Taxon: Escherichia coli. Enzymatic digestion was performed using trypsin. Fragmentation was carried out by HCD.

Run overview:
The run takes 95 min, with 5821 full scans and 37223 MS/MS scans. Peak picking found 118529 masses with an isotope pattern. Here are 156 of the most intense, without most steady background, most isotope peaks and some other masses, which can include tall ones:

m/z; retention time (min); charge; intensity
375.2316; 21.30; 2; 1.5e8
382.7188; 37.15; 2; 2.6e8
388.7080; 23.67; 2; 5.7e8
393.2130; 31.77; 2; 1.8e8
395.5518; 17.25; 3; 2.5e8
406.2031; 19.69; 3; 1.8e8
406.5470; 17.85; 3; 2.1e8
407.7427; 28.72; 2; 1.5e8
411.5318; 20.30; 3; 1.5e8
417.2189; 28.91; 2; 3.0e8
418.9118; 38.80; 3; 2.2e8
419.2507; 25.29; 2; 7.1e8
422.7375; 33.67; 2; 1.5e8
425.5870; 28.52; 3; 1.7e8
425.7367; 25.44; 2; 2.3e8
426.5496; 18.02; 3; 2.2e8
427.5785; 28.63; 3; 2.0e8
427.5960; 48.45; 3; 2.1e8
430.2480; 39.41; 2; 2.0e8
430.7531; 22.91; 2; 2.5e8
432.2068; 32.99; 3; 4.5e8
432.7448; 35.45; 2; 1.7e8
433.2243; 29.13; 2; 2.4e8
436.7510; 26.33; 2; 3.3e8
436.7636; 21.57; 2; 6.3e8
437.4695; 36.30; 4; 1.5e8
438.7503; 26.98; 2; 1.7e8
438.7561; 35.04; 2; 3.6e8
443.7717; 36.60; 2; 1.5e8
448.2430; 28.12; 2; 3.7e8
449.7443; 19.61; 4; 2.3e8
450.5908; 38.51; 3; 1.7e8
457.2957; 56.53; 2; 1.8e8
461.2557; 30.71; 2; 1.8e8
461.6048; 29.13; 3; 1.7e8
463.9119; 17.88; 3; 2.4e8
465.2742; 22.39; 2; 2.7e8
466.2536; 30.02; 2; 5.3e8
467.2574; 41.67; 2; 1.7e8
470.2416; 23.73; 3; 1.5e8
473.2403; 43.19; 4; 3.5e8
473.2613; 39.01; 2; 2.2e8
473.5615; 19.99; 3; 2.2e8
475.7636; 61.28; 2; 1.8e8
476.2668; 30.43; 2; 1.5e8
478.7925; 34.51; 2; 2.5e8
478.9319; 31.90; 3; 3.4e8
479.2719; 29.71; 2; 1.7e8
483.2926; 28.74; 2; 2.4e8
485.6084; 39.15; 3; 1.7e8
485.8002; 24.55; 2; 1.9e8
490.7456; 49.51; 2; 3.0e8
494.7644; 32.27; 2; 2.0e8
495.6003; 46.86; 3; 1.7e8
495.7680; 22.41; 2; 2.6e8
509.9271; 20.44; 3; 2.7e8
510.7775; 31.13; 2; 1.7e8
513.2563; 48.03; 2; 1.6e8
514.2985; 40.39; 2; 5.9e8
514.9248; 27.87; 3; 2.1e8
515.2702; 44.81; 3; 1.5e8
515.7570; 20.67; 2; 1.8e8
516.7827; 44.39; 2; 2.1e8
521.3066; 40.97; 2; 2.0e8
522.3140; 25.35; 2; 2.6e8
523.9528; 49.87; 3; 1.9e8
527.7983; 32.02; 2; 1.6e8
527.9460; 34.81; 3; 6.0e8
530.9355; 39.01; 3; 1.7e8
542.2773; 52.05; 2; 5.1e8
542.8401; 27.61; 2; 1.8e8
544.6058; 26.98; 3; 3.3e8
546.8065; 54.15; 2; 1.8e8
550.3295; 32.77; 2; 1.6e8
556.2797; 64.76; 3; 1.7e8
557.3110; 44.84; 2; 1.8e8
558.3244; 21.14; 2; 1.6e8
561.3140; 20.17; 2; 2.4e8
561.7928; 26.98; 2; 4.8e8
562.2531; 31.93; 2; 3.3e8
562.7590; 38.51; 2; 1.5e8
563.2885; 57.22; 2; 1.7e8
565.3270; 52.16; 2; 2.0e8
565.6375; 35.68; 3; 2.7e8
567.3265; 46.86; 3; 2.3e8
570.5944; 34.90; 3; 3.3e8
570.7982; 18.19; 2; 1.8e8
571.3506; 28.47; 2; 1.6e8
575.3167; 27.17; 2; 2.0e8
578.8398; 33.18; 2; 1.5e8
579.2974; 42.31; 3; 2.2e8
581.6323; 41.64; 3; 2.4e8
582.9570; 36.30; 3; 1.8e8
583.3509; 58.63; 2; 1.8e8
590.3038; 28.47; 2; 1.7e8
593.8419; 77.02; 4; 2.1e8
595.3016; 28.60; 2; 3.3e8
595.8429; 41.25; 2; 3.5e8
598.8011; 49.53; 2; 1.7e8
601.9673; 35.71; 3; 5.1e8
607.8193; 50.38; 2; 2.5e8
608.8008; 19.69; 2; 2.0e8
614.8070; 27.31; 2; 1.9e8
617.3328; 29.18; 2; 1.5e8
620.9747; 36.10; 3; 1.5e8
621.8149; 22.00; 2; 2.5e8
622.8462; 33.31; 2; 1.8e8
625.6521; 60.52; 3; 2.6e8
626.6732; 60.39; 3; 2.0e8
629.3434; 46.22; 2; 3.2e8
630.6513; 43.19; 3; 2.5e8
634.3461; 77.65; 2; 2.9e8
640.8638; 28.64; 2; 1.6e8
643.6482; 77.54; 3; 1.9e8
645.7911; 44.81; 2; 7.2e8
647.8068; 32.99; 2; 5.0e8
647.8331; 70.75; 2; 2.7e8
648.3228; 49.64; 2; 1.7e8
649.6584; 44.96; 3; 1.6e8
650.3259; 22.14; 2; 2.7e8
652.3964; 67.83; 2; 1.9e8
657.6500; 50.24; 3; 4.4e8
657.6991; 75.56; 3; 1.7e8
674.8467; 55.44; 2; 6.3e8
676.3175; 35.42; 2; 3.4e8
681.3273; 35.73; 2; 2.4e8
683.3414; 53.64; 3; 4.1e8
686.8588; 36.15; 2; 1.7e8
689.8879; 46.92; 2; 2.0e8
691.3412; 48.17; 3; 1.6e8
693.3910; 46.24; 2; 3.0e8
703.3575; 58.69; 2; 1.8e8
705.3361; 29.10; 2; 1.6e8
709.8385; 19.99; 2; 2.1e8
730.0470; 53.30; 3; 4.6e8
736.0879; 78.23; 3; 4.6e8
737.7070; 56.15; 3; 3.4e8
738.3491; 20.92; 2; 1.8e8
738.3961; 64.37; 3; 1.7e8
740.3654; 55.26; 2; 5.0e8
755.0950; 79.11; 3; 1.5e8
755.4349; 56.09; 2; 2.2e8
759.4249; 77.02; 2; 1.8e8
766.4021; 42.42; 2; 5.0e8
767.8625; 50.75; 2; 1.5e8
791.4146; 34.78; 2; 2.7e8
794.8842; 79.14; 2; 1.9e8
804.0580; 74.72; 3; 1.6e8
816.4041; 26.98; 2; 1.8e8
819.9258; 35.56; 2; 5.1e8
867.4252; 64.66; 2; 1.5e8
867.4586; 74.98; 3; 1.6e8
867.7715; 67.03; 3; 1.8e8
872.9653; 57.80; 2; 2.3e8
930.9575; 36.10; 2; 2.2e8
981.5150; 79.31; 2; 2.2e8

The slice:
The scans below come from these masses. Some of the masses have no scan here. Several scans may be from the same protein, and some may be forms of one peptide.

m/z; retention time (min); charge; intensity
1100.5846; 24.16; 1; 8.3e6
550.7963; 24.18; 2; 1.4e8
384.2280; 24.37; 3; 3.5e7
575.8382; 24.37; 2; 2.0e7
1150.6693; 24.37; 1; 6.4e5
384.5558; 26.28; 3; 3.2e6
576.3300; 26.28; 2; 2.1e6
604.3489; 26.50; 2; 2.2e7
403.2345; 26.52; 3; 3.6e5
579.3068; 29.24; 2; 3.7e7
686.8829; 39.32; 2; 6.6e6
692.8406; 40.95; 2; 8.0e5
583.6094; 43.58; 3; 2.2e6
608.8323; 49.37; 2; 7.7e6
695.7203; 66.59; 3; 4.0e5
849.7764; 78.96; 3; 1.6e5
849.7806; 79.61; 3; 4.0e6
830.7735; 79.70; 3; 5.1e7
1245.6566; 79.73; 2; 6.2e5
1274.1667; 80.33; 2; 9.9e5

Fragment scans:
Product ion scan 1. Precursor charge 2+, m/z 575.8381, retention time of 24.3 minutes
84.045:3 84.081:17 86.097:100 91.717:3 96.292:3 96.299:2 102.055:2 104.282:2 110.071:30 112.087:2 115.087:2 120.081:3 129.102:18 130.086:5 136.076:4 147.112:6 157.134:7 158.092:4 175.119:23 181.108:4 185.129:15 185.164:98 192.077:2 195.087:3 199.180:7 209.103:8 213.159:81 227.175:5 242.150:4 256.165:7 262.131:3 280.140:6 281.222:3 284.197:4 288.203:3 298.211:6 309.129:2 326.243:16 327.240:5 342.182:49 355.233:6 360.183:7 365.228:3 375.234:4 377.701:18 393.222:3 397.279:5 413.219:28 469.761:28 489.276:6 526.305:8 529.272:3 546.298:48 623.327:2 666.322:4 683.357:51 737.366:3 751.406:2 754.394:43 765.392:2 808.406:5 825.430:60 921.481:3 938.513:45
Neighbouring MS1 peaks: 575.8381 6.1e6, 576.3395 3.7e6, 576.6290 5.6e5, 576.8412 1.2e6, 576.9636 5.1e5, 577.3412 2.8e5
Labelled peaks:
- y1+, 175.119
- y2+, 288.203
- y3+, 375.234
- y4+, 489.276
- y5+, 546.298
- y6+, 683.357
- y6++, 342.182
- y7+, 754.394
- y7++, 377.701
- y8+, 825.430
- y8++, 413.219
- y9+, 938.513
- y9++, 469.761
- y10++, 526.305
- b2+, 213.159
- b3+, 326.243
- b4+, 397.279
- y1-NH3+, 158.092
- y5-NH3+, 529.272
- y7-NH3+, 737.366
- y8-NH3+, 808.406
- y9-NH3+, 921.481
- a2+, 185.164
- int(IA-CO), 157.134
- int(AH-CO), 181.108
- int(IA), 185.129
- int(HG), 195.087
- int(II-CO), 199.180
- int(AH), 209.103
- int(II), 227.175
- int(IAA), 256.165
- int(AAH), 280.140
- int(IIA), 298.211
- int(HGN), 309.129
- int(IAAH), 393.222
- imm L/I, 86.097
- imm H, 110.071
- imm R-NH3, 112.087
Candidate: VIIAAHGNSLR - 99%

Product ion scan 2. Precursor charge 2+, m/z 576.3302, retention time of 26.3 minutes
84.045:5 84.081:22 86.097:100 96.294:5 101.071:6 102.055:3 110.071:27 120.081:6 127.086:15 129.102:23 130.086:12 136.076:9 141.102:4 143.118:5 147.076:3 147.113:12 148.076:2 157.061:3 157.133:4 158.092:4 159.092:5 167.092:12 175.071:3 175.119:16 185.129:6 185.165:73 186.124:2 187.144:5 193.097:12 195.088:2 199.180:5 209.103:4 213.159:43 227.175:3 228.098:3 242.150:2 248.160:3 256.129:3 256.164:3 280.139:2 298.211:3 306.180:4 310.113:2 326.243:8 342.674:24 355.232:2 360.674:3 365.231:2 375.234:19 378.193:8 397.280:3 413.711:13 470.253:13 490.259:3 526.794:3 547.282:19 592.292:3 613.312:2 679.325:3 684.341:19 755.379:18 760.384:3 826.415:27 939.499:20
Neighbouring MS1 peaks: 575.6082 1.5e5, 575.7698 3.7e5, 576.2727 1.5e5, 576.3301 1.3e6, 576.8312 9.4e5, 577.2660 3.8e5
Compared with scan 1, the neutral mass is about 0.98 Da heavier. Shared peaks include that scan's b2+, b3+, b4+, y1+ and y3+. Shifted by that mass, divided by the ion's charge: scan 1's y4+ to 490.259, y5+ to 547.282, y6+ to 684.341, y6++ to 342.674, y7+ to 755.379.
Labelled peaks:
- y1+, 175.119
- y3+, 375.234
- y4+, 490.259
- y5+, 547.282
- y6+, 684.341
- y6++, 342.674
- y7+, 755.379
- y7++, 378.193
- y8+, 826.415
- y8++, 413.711
- y9+, 939.499
- y9++, 470.253
- y10++, 526.794
- b2+, 213.159
- b3+, 326.243
- b4+, 397.280
- y1-NH3+, 158.092
- a2+, 185.165
- int(IA-CO), 157.133
- int(HG-CO), 167.092
- int(IA), 185.129
- int(HG), 195.088
- int(II-CO), 199.180
- int(AH), 209.103
- int(II), 227.175
- int(IAA), 256.164
- int(AAH), 280.139
- int(IIA), 298.211
- int(HGN[Deamidated]), 310.113
- imm L/I, 86.097
- imm H, 110.071
Candidate: VIIAAHGN[Deamidated]SLR - 99%

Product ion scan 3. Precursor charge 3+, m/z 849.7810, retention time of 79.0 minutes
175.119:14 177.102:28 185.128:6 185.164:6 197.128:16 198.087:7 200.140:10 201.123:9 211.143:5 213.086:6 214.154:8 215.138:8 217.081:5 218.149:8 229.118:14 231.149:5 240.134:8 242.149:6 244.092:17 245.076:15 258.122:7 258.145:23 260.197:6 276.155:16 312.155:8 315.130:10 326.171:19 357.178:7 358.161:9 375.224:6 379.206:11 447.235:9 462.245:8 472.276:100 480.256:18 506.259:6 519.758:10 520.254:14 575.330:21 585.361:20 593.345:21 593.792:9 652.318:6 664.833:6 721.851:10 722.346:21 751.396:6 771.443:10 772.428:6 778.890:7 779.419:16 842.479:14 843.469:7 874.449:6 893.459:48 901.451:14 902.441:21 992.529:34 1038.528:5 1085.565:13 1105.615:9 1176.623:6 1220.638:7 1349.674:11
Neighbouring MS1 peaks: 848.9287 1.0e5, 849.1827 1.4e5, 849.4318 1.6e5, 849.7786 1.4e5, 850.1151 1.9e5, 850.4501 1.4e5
Labelled peaks:
- y2+, 276.155
- y3+, 375.224
- y4+, 472.276
- y5+, 585.361
- y6+, 771.443
- y7+, 842.479
- y9+, 1085.565
- y12++, 721.851
- b2+, 242.149
- b3+, 379.206
- b4+, 480.256
- b5+, 593.345
- b6+, 779.419
- b7+, 893.459
- b7++, 447.235
- b8+, 992.529
- b9+, 1105.615
- b10+, 1220.638
- b11+, 1349.674
- b17++, 1038.528
- y2-H2O+, 258.145
- b4-H2O+, 462.245
- b5-H2O+, 575.330
- a2+, 214.154
- int(PV), 197.128
- int(LD-CO), 201.123
- int(LP), 211.143
- int(TL), 215.138
- int(DE-CO), 217.081
- int(LD), 229.118
- int(DQ), 244.092
- int(DE), 245.076
- int(AW), 258.122
- int(DQA), 315.130
- int(PVE), 326.171
- int(LDQ), 357.178
- int(LDE), 358.161
Candidate: [Carbamidomethyl]-AIHTLWNVLDELDQAWLPVEK - 60%; alternatively AIH[Carbamidomethyl]TLWNVLDELDQAWLPVEK - 10%

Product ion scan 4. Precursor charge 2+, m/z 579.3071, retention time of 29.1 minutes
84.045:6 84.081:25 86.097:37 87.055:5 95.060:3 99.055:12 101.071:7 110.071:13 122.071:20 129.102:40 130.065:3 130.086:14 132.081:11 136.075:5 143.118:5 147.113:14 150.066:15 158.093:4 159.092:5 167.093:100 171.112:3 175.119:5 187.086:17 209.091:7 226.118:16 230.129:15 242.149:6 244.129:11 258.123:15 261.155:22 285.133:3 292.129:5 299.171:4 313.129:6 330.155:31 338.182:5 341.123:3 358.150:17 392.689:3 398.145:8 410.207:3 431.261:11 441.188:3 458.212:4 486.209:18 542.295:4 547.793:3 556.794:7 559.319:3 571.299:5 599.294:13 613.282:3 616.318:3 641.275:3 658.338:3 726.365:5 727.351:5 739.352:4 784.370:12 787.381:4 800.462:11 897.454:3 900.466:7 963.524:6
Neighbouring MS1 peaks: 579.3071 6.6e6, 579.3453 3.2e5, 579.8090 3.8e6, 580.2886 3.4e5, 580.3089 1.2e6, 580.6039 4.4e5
Labelled peaks:
- y1+, 147.113
- y2+, 261.155
- y4+, 431.261
- y5+, 559.319
- y8+, 800.462
- y9+, 963.524
- b2+, 358.150
- b4+, 486.209
- b5+, 599.294
- b6+, 727.351
- b7+, 784.370
- b7++, 392.689
- b8+, 897.454
- y1-H2O+, 129.102
- y1-NH3+, 130.086
- y2-NH3+, 244.129
- y5-NH3+, 542.295
- a1+, 167.093
- a2+, 330.155
- a4+, 458.212
- a5+, 571.299
- int(GL-CO), 143.118
- int(GL), 171.112
- int(LQ), 242.149
- int(YGA), 292.129
- int(LQG), 299.171
- imm Q-NH3, 84.045
- imm K-NH3, 84.081
- imm L/I, 86.097
- imm N, 87.055
- imm Q, 101.071
- imm H, 110.071
- imm Y, 136.075
Candidate: [Carbamidomethyl]-HYGALQGLNK - 60%; alternatively H[Carbamidomethyl]YGALQGLNK - 30%

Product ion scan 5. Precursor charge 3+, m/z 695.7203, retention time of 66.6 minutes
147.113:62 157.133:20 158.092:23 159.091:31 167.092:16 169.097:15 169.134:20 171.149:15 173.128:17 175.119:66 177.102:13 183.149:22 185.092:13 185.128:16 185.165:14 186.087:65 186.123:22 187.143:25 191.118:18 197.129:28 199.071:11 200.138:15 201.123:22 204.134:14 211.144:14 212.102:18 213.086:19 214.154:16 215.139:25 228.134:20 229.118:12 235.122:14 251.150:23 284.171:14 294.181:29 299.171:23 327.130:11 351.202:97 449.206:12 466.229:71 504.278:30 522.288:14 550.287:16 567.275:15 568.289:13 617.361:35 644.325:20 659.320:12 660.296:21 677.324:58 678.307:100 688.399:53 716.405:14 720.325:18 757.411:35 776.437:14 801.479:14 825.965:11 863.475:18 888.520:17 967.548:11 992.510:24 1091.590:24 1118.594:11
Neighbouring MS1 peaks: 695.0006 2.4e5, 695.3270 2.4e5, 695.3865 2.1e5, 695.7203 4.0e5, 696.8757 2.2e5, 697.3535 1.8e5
Labelled peaks:
- y1+, 175.119
- y4+, 504.278
- y5+, 617.361
- y6+, 688.399
- y7+, 801.479
- y8+, 888.520
- y10+, 1118.594
- b5+, 644.325
- b6+, 757.411
- b8+, 967.548
- y1-NH3+, 158.092
Candidate: [Carbamidomethyl]-LSEKELPLTESLALTIDR - 25%; alternatively LSEK[Carbamidomethyl]ELPLTESLALTIDR - 25%; alternatively LSE[Carbamidomethyl]KELPLTESLALTIDR - 10%; alternatively LSEKE[Carbamidomethyl]LPLTESLALTIDR - 10%

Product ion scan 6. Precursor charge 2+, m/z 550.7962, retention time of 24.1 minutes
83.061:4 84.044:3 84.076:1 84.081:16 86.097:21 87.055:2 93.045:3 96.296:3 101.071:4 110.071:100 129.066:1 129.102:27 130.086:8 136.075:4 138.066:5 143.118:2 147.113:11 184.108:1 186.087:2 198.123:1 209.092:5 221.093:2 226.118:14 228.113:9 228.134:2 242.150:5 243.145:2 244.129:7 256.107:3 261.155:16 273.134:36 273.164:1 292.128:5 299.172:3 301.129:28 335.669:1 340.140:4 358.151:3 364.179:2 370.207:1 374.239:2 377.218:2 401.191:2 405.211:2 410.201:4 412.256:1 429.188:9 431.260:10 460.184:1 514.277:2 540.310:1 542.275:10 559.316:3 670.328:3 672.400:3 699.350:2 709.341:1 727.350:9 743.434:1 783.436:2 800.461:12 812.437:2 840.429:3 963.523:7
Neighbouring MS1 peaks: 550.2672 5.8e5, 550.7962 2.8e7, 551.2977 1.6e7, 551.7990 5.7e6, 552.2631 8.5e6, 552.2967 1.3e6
Labelled peaks:
- y1+, 147.113
- y2+, 261.155
- y3+, 374.239
- y4+, 431.260
- y5+, 559.316
- y6+, 672.400
- y7+, 743.434
- y8+, 800.461
- y9+, 963.523
- b2+, 301.129
- b3+, 358.151
- b4+, 429.188
- b5+, 542.275
- b6+, 670.328
- b6++, 335.669
- b7+, 727.350
- b7++, 364.179
- b8+, 840.429
- y1-H2O+, 129.102
- y1-NH3+, 130.086
- y2-H2O+, 243.145
- y2-NH3+, 244.129
- y8-NH3+, 783.436
- b3-H2O+, 340.140
- b7-H2O+, 709.341
- a2+, 273.134
- a4+, 401.191
- a5+, 514.277
- a8+, 812.437
- int(GA), 129.066
- int(QG), 186.087
- int(YG), 221.093
- int(LN), 228.134
- int(LQ), 242.150
- int(YGA), 292.128
- int(LQG), 299.172
- int(GALQ), 370.207
- int(YGAL), 405.211
- int(LQGL), 412.256
- imm Q-NH3, 84.044
- imm K-NH3, 84.081
- imm L/I, 86.097
- imm N, 87.055
- imm Q, 101.071
- imm H, 110.071
- imm Y, 136.075
Candidate: HYGALQGLNK - 99%

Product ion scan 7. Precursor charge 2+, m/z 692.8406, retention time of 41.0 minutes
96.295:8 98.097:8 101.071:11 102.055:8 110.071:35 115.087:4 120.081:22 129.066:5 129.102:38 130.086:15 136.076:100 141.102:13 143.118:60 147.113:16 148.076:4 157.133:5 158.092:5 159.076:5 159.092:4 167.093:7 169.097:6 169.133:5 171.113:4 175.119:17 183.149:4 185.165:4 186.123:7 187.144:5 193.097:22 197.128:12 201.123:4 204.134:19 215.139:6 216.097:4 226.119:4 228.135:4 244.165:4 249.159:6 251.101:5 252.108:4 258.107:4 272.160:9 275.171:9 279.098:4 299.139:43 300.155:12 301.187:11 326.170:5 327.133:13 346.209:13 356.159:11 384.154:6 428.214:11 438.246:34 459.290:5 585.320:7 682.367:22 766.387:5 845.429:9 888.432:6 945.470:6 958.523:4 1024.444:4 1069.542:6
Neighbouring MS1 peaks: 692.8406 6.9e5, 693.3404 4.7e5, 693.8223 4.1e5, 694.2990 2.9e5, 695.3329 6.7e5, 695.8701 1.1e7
Labelled peaks: no ion series assigned
Candidate: unknown

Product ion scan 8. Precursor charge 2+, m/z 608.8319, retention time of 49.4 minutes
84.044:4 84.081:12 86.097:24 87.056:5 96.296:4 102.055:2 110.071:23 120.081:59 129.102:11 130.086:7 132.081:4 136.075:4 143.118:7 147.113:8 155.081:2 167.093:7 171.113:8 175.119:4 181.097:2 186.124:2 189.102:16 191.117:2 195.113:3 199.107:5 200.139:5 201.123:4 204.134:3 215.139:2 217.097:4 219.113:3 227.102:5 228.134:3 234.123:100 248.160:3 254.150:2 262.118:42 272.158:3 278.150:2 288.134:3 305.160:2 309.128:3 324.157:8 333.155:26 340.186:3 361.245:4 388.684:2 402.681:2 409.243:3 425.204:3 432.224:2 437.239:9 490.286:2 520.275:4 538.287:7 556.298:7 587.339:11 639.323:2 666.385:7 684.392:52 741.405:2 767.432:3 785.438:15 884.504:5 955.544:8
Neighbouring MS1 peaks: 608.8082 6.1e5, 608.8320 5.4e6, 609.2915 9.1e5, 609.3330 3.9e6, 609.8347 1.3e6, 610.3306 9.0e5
Labelled peaks:
- y1+, 147.113
- y2+, 248.160
- y3+, 361.245
- y4+, 490.286
- y5+, 587.339
- y6+, 684.392
- y7+, 785.438
- y8+, 884.504
- y9+, 955.544
- b2+, 262.118
- b3+, 333.155
- b4+, 432.224
- y1-H2O+, 129.102
- y1-NH3+, 130.086
- y6-H2O+, 666.385
- y7-H2O+, 767.432
- a1+, 87.056
- a2+, 234.123
- a3+, 305.160
- int(AV-CO), 143.118
- int(AV), 171.113
- int(TP-H2O), 181.097
- int(FA-CO), 191.117
- int(PP), 195.113
- int(TP), 199.107
- int(VT), 201.123
- int(LT), 215.139
- int(FA), 219.113
- int(PE), 227.102
- int(AVT-H2O), 254.150
- int(AVT), 272.158
- int(PPE), 324.157
- int(PEL), 340.186
- int(TPPE), 425.204
- int(PPEL), 437.239
- int(PPELT), 538.287
- imm E-H2O, 84.044
- imm K-NH3, 84.081
- imm L/I, 86.097
- imm E, 102.055
- imm F, 120.081
Candidate: [Carbamidomethyl]-GFAVTPPELTK - 70%

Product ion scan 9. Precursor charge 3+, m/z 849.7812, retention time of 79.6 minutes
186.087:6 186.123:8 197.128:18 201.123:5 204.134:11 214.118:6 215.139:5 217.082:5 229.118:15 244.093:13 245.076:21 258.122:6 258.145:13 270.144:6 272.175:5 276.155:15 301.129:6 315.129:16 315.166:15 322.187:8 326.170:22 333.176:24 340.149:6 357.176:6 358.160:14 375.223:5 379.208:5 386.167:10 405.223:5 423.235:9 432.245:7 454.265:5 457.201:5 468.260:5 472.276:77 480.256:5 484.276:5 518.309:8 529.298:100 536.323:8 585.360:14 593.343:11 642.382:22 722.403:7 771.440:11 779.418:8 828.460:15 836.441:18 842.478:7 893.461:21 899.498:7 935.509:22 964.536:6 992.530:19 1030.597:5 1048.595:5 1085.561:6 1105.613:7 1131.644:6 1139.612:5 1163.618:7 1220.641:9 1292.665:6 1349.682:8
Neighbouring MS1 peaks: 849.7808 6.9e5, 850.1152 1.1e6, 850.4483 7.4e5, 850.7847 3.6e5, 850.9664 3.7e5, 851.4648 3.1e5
Labelled peaks:
- y2+, 276.155
- y3+, 375.223
- y4+, 472.276
- y5+, 585.360
- y6+, 771.440
- y7+, 842.478
- y9+, 1085.561
- b3+, 322.187
- b4+, 423.235
- b5+, 536.323
- b6+, 722.403
- b7+, 836.441
- b8+, 935.509
- b8++, 468.260
- b9+, 1048.595
- b10+, 1163.618
- b11+, 1349.682
- y2-H2O+, 258.145
- y4-H2O+, 454.265
- b4-H2O+, 405.223
- b5-H2O+, 518.309
- int(DQA), 315.129
- int(PVE), 326.170
- int(LDQ), 357.176
Candidate: AIHTLWNVLDE[Carbamidomethyl]LDQAWLPVEK - 20%; alternatively AIHTLWNVLD[Carbamidomethyl]ELDQAWLPVEK - 20%; alternatively AIHTLWNVLDELDQAWLPVEK[Carbamidomethyl] - 5%

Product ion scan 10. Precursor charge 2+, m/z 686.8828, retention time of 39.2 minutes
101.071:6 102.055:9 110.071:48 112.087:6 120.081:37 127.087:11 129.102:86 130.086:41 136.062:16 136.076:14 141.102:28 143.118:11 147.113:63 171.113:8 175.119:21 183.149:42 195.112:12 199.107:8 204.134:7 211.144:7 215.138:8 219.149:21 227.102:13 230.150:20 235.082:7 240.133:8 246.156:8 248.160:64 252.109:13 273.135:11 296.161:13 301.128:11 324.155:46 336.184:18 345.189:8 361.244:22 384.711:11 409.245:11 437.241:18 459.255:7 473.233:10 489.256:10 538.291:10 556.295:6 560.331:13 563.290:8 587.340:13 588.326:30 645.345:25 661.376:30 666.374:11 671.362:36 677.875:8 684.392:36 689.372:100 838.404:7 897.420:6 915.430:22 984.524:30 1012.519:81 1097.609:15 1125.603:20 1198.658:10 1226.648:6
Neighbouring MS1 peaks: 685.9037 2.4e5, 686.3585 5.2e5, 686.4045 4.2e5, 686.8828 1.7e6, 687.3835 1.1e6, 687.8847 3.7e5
Labelled peaks:
- y1+, 147.113
- y2+, 248.160
- y3+, 361.244
- y5+, 587.340
- y6+, 684.392
- b4+, 489.256
- b5+, 588.326
- b6+, 689.372
- b6++, 345.189
- b9+, 1012.519
- b10+, 1125.603
- b11+, 1226.648
- y1-H2O+, 129.102
- y1-NH3+, 130.086
- y2-H2O+, 230.150
- b6-H2O+, 671.362
- b6-H2O++, 336.184
- b7-H2O++, 384.711
- a5+, 560.331
- a6+, 661.376
- a9+, 984.524
- a10+, 1097.609
- a11+, 1198.658
- p-H2O++, 677.875
- int(AV-CO), 143.118
- int(AV), 171.113
- int(PP), 195.112
- int(TP), 199.107
- int(LT), 215.138
- int(PE), 227.102
- int(TPP), 296.161
- int(PPE), 324.155
- int(PPEL), 437.241
- imm E, 102.055
- imm R-NH3, 112.087
- imm F, 120.081
Candidate: [Carbamidomethyl]-RGFAVTPPELTK - 45%

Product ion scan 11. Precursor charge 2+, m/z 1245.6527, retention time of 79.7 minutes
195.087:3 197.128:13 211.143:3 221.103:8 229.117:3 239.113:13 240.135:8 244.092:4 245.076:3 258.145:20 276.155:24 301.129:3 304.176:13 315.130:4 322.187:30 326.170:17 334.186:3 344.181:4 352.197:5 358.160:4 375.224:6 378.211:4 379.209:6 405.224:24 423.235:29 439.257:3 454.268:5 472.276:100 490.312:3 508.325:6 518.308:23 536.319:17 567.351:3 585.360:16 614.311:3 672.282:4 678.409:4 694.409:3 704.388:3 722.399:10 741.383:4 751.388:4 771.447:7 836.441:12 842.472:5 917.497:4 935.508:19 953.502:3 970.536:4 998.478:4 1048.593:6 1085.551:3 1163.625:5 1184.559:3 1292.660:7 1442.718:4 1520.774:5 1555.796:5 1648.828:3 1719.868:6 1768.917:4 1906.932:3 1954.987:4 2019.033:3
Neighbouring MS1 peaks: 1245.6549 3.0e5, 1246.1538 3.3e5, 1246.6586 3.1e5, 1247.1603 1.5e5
Labelled peaks:
- y2+, 276.155
- y3+, 375.224
- y4+, 472.276
- y5+, 585.360
- y7+, 842.472
- y8+, 970.536
- y12+, 1442.718
- y13+, 1555.796
- y15+, 1768.917
- y16+, 1954.987
- b3+, 322.187
- b4+, 423.235
- b5+, 536.319
- b6+, 722.399
- b7+, 836.441
- b8+, 935.508
- b9+, 1048.593
- b10+, 1163.625
- b11+, 1292.660
- b13+, 1520.774
- b14+, 1648.828
- b15+, 1719.868
- b17+, 2019.033
- y2-H2O+, 258.145
- y4-H2O+, 454.268
- y5-H2O+, 567.351
- y8-NH3+, 953.502
- b3-H2O+, 304.176
- b4-H2O+, 405.224
- b5-H2O+, 518.308
- b6-H2O+, 704.388
- b8-H2O+, 917.497
- a5+, 508.325
- int(PV), 197.128
- int(LP), 211.143
- int(HT-H2O), 221.103
- int(LD), 229.117
- int(HT), 239.113
- int(DQ), 244.092
- int(DE), 245.076
- int(WN), 301.129
- int(DQA), 315.130
- int(PVE), 326.170
- int(IHT-H2O), 334.186
- int(IHT), 352.197
- int(LDE), 358.160
- int(LPVE), 439.257
Candidate: AIHTLWNVLDELDQAWLPVEK - 99%

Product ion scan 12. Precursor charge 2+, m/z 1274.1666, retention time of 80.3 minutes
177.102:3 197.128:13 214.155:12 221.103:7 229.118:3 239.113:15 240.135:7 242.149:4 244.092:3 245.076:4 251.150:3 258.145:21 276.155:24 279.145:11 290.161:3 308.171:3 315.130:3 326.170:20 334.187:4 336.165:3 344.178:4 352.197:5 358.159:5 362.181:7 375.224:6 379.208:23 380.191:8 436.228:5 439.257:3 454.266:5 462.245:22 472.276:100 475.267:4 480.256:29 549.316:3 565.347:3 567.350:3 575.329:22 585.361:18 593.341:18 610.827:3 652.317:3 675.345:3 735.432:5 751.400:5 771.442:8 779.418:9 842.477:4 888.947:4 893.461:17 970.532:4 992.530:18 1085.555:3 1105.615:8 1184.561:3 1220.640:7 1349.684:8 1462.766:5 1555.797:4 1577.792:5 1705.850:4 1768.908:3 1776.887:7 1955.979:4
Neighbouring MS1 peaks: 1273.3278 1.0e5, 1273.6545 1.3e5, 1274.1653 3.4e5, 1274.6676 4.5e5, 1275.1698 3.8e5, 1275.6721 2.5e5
Relative to scan 11, this peptide measures about 57.03 Da heavier. The peaks in common include that scan's y2+, y3+, y4+, y5+, y7+, y8+, y13+ and y15+. Shifted by that mass: that scan's b3+ to 379.208, b4+ to 480.256, b5+ to 593.341, b6+ to 779.418, b7+ to 893.461.
Labelled peaks:
- y2+, 276.155
- y3+, 375.224
- y4+, 472.276
- y5+, 585.361
- y6+, 771.442
- y7+, 842.477
- y8+, 970.532
- y9+, 1085.555
- y13+, 1555.797
- y15+, 1768.908
- b2+, 242.149
- b3+, 379.208
- b4+, 480.256
- b5+, 593.341
- b6+, 779.418
- b7+, 893.461
- b8+, 992.530
- b9+, 1105.615
- b10+, 1220.640
- b10++, 610.827
- b11+, 1349.684
- b11++, 675.345
- b12+, 1462.766
- b13+, 1577.792
- b14+, 1705.850
- b15+, 1776.887
- b15++, 888.947
- y2-H2O+, 258.145
- y4-H2O+, 454.266
- y5-H2O+, 567.350
- b4-H2O+, 462.245
- b5-H2O+, 575.329
- a2+, 214.155
- a5+, 565.347
- int(PV), 197.128
- int(HT-H2O), 221.103
- int(LD), 229.118
- int(HT), 239.113
- int(DQ), 244.092
- int(DE), 245.076
- int(IH), 251.150
- int(DQA), 315.130
- int(PVE), 326.170
- int(IHT-H2O), 334.187
- int(IHT), 352.197
- int(LDE), 358.159
- int(LPVE), 439.257
Candidate: [Carbamidomethyl]-AIHTLWNVLDELDQAWLPVEK - 55%; alternatively AIH[Carbamidomethyl]TLWNVLDELDQAWLPVEK - 10%

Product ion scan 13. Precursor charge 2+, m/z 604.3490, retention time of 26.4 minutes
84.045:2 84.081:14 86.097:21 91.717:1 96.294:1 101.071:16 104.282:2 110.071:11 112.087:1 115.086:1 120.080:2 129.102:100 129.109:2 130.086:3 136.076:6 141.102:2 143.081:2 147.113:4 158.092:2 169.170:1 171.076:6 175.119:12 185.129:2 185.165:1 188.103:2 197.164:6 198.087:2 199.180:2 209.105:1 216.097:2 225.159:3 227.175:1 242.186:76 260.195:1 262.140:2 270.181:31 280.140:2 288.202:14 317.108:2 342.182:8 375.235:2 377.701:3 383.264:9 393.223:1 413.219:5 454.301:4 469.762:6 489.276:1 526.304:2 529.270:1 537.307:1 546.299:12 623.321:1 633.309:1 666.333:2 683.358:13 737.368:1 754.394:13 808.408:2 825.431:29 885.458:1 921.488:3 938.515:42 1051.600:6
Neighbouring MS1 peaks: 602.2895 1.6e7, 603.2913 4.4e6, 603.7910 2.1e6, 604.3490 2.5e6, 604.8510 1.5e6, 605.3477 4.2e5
Relative to scan 1, this peptide measures about 57.02 Da heavier. Recurring here: that scan's y6++, y7+, y7++, y8+, y8++, y9+, y9++ and y10++. Shifted by that mass: scan 1's b2+ to 270.181, b3+ to 383.264, b4+ to 454.301.
Labelled peaks:
- y1+, 175.119
- y2+, 288.202
- y3+, 375.235
- y4+, 489.276
- y5+, 546.299
- y6+, 683.358
- y6++, 342.182
- y7+, 754.394
- y7++, 377.701
- y8+, 825.431
- y8++, 413.219
- y9+, 938.515
- y9++, 469.762
- y10+, 1051.600
- y10++, 526.304
- b2+, 270.181
- b3+, 383.264
- b4+, 454.301
- y1-NH3+, 158.092
- y5-NH3+, 529.270
- y6-NH3+, 666.333
- y7-NH3+, 737.368
- y8-NH3+, 808.408
- y9-NH3+, 921.488
- a1+, 129.102
- a2+, 242.186
- int(AA-CO), 115.086
- int(AA), 143.081
- int(IA), 185.129
- int(II-CO), 199.180
- int(AH), 209.105
- int(II), 227.175
- int(AAH), 280.140
- int(IAAH), 393.223
- imm L/I, 86.097
- imm H, 110.071
- imm R-NH3, 112.087
Candidate: [Carbamidomethyl]-VIIAAHGNSLR - 85%

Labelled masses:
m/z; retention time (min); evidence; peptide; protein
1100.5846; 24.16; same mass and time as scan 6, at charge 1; HYGALQGLNK; gpmA
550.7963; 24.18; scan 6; HYGALQGLNK; gpmA
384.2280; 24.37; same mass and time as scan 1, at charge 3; VIIAAHGNSLR; gpmA
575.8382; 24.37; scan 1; VIIAAHGNSLR; gpmA
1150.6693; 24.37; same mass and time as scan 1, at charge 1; VIIAAHGNSLR; gpmA
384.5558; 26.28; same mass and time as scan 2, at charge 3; VIIAAHGN[Deamidated]SLR; gpmA
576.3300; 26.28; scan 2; VIIAAHGN[Deamidated]SLR; gpmA
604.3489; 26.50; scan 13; [Carbamidomethyl]-VIIAAHGNSLR; gpmA
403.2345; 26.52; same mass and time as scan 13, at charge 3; [Carbamidomethyl]-VIIAAHGNSLR; gpmA
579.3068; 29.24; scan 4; [Carbamidomethyl]-HYGALQGLNK (site uncertain); gpmA
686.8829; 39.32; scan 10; [Carbamidomethyl]-RGFAVTPPELTK (only a guess); gpmA, if the peptide is right
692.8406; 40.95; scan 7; unknown; -
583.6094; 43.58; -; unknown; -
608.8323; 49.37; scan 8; [Carbamidomethyl]-GFAVTPPELTK (uncertain); gpmA, if the peptide is right
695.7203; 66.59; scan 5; [Carbamidomethyl]-LSEKELPLTESLALTIDR (only a guess); gpmA, if the peptide is right
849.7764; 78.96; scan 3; [Carbamidomethyl]-AIHTLWNVLDELDQAWLPVEK (uncertain); gpmA, if the peptide is right
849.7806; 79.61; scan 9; AIHTLWNVLDE[Carbamidomethyl]LDQAWLPVEK (only a guess); gpmA, if the peptide is right
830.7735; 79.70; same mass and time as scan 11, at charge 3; AIHTLWNVLDELDQAWLPVEK; gpmA
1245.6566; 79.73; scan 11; AIHTLWNVLDELDQAWLPVEK; gpmA
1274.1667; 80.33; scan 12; [Carbamidomethyl]-AIHTLWNVLDELDQAWLPVEK (uncertain); gpmA, if the peptide is right

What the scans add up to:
- Scans 1, 2, 4, 6, 11 and 13: 3 peptides of 2,3-bisphosphoglycerate-dependent phosphoglycerate mutase (gpmA, P62709). These scans cover residues 63-83, 91-100 and 179-189 of its 250 residues. Scans 3, 5, 8, 9, 10 and 12 may belong here too.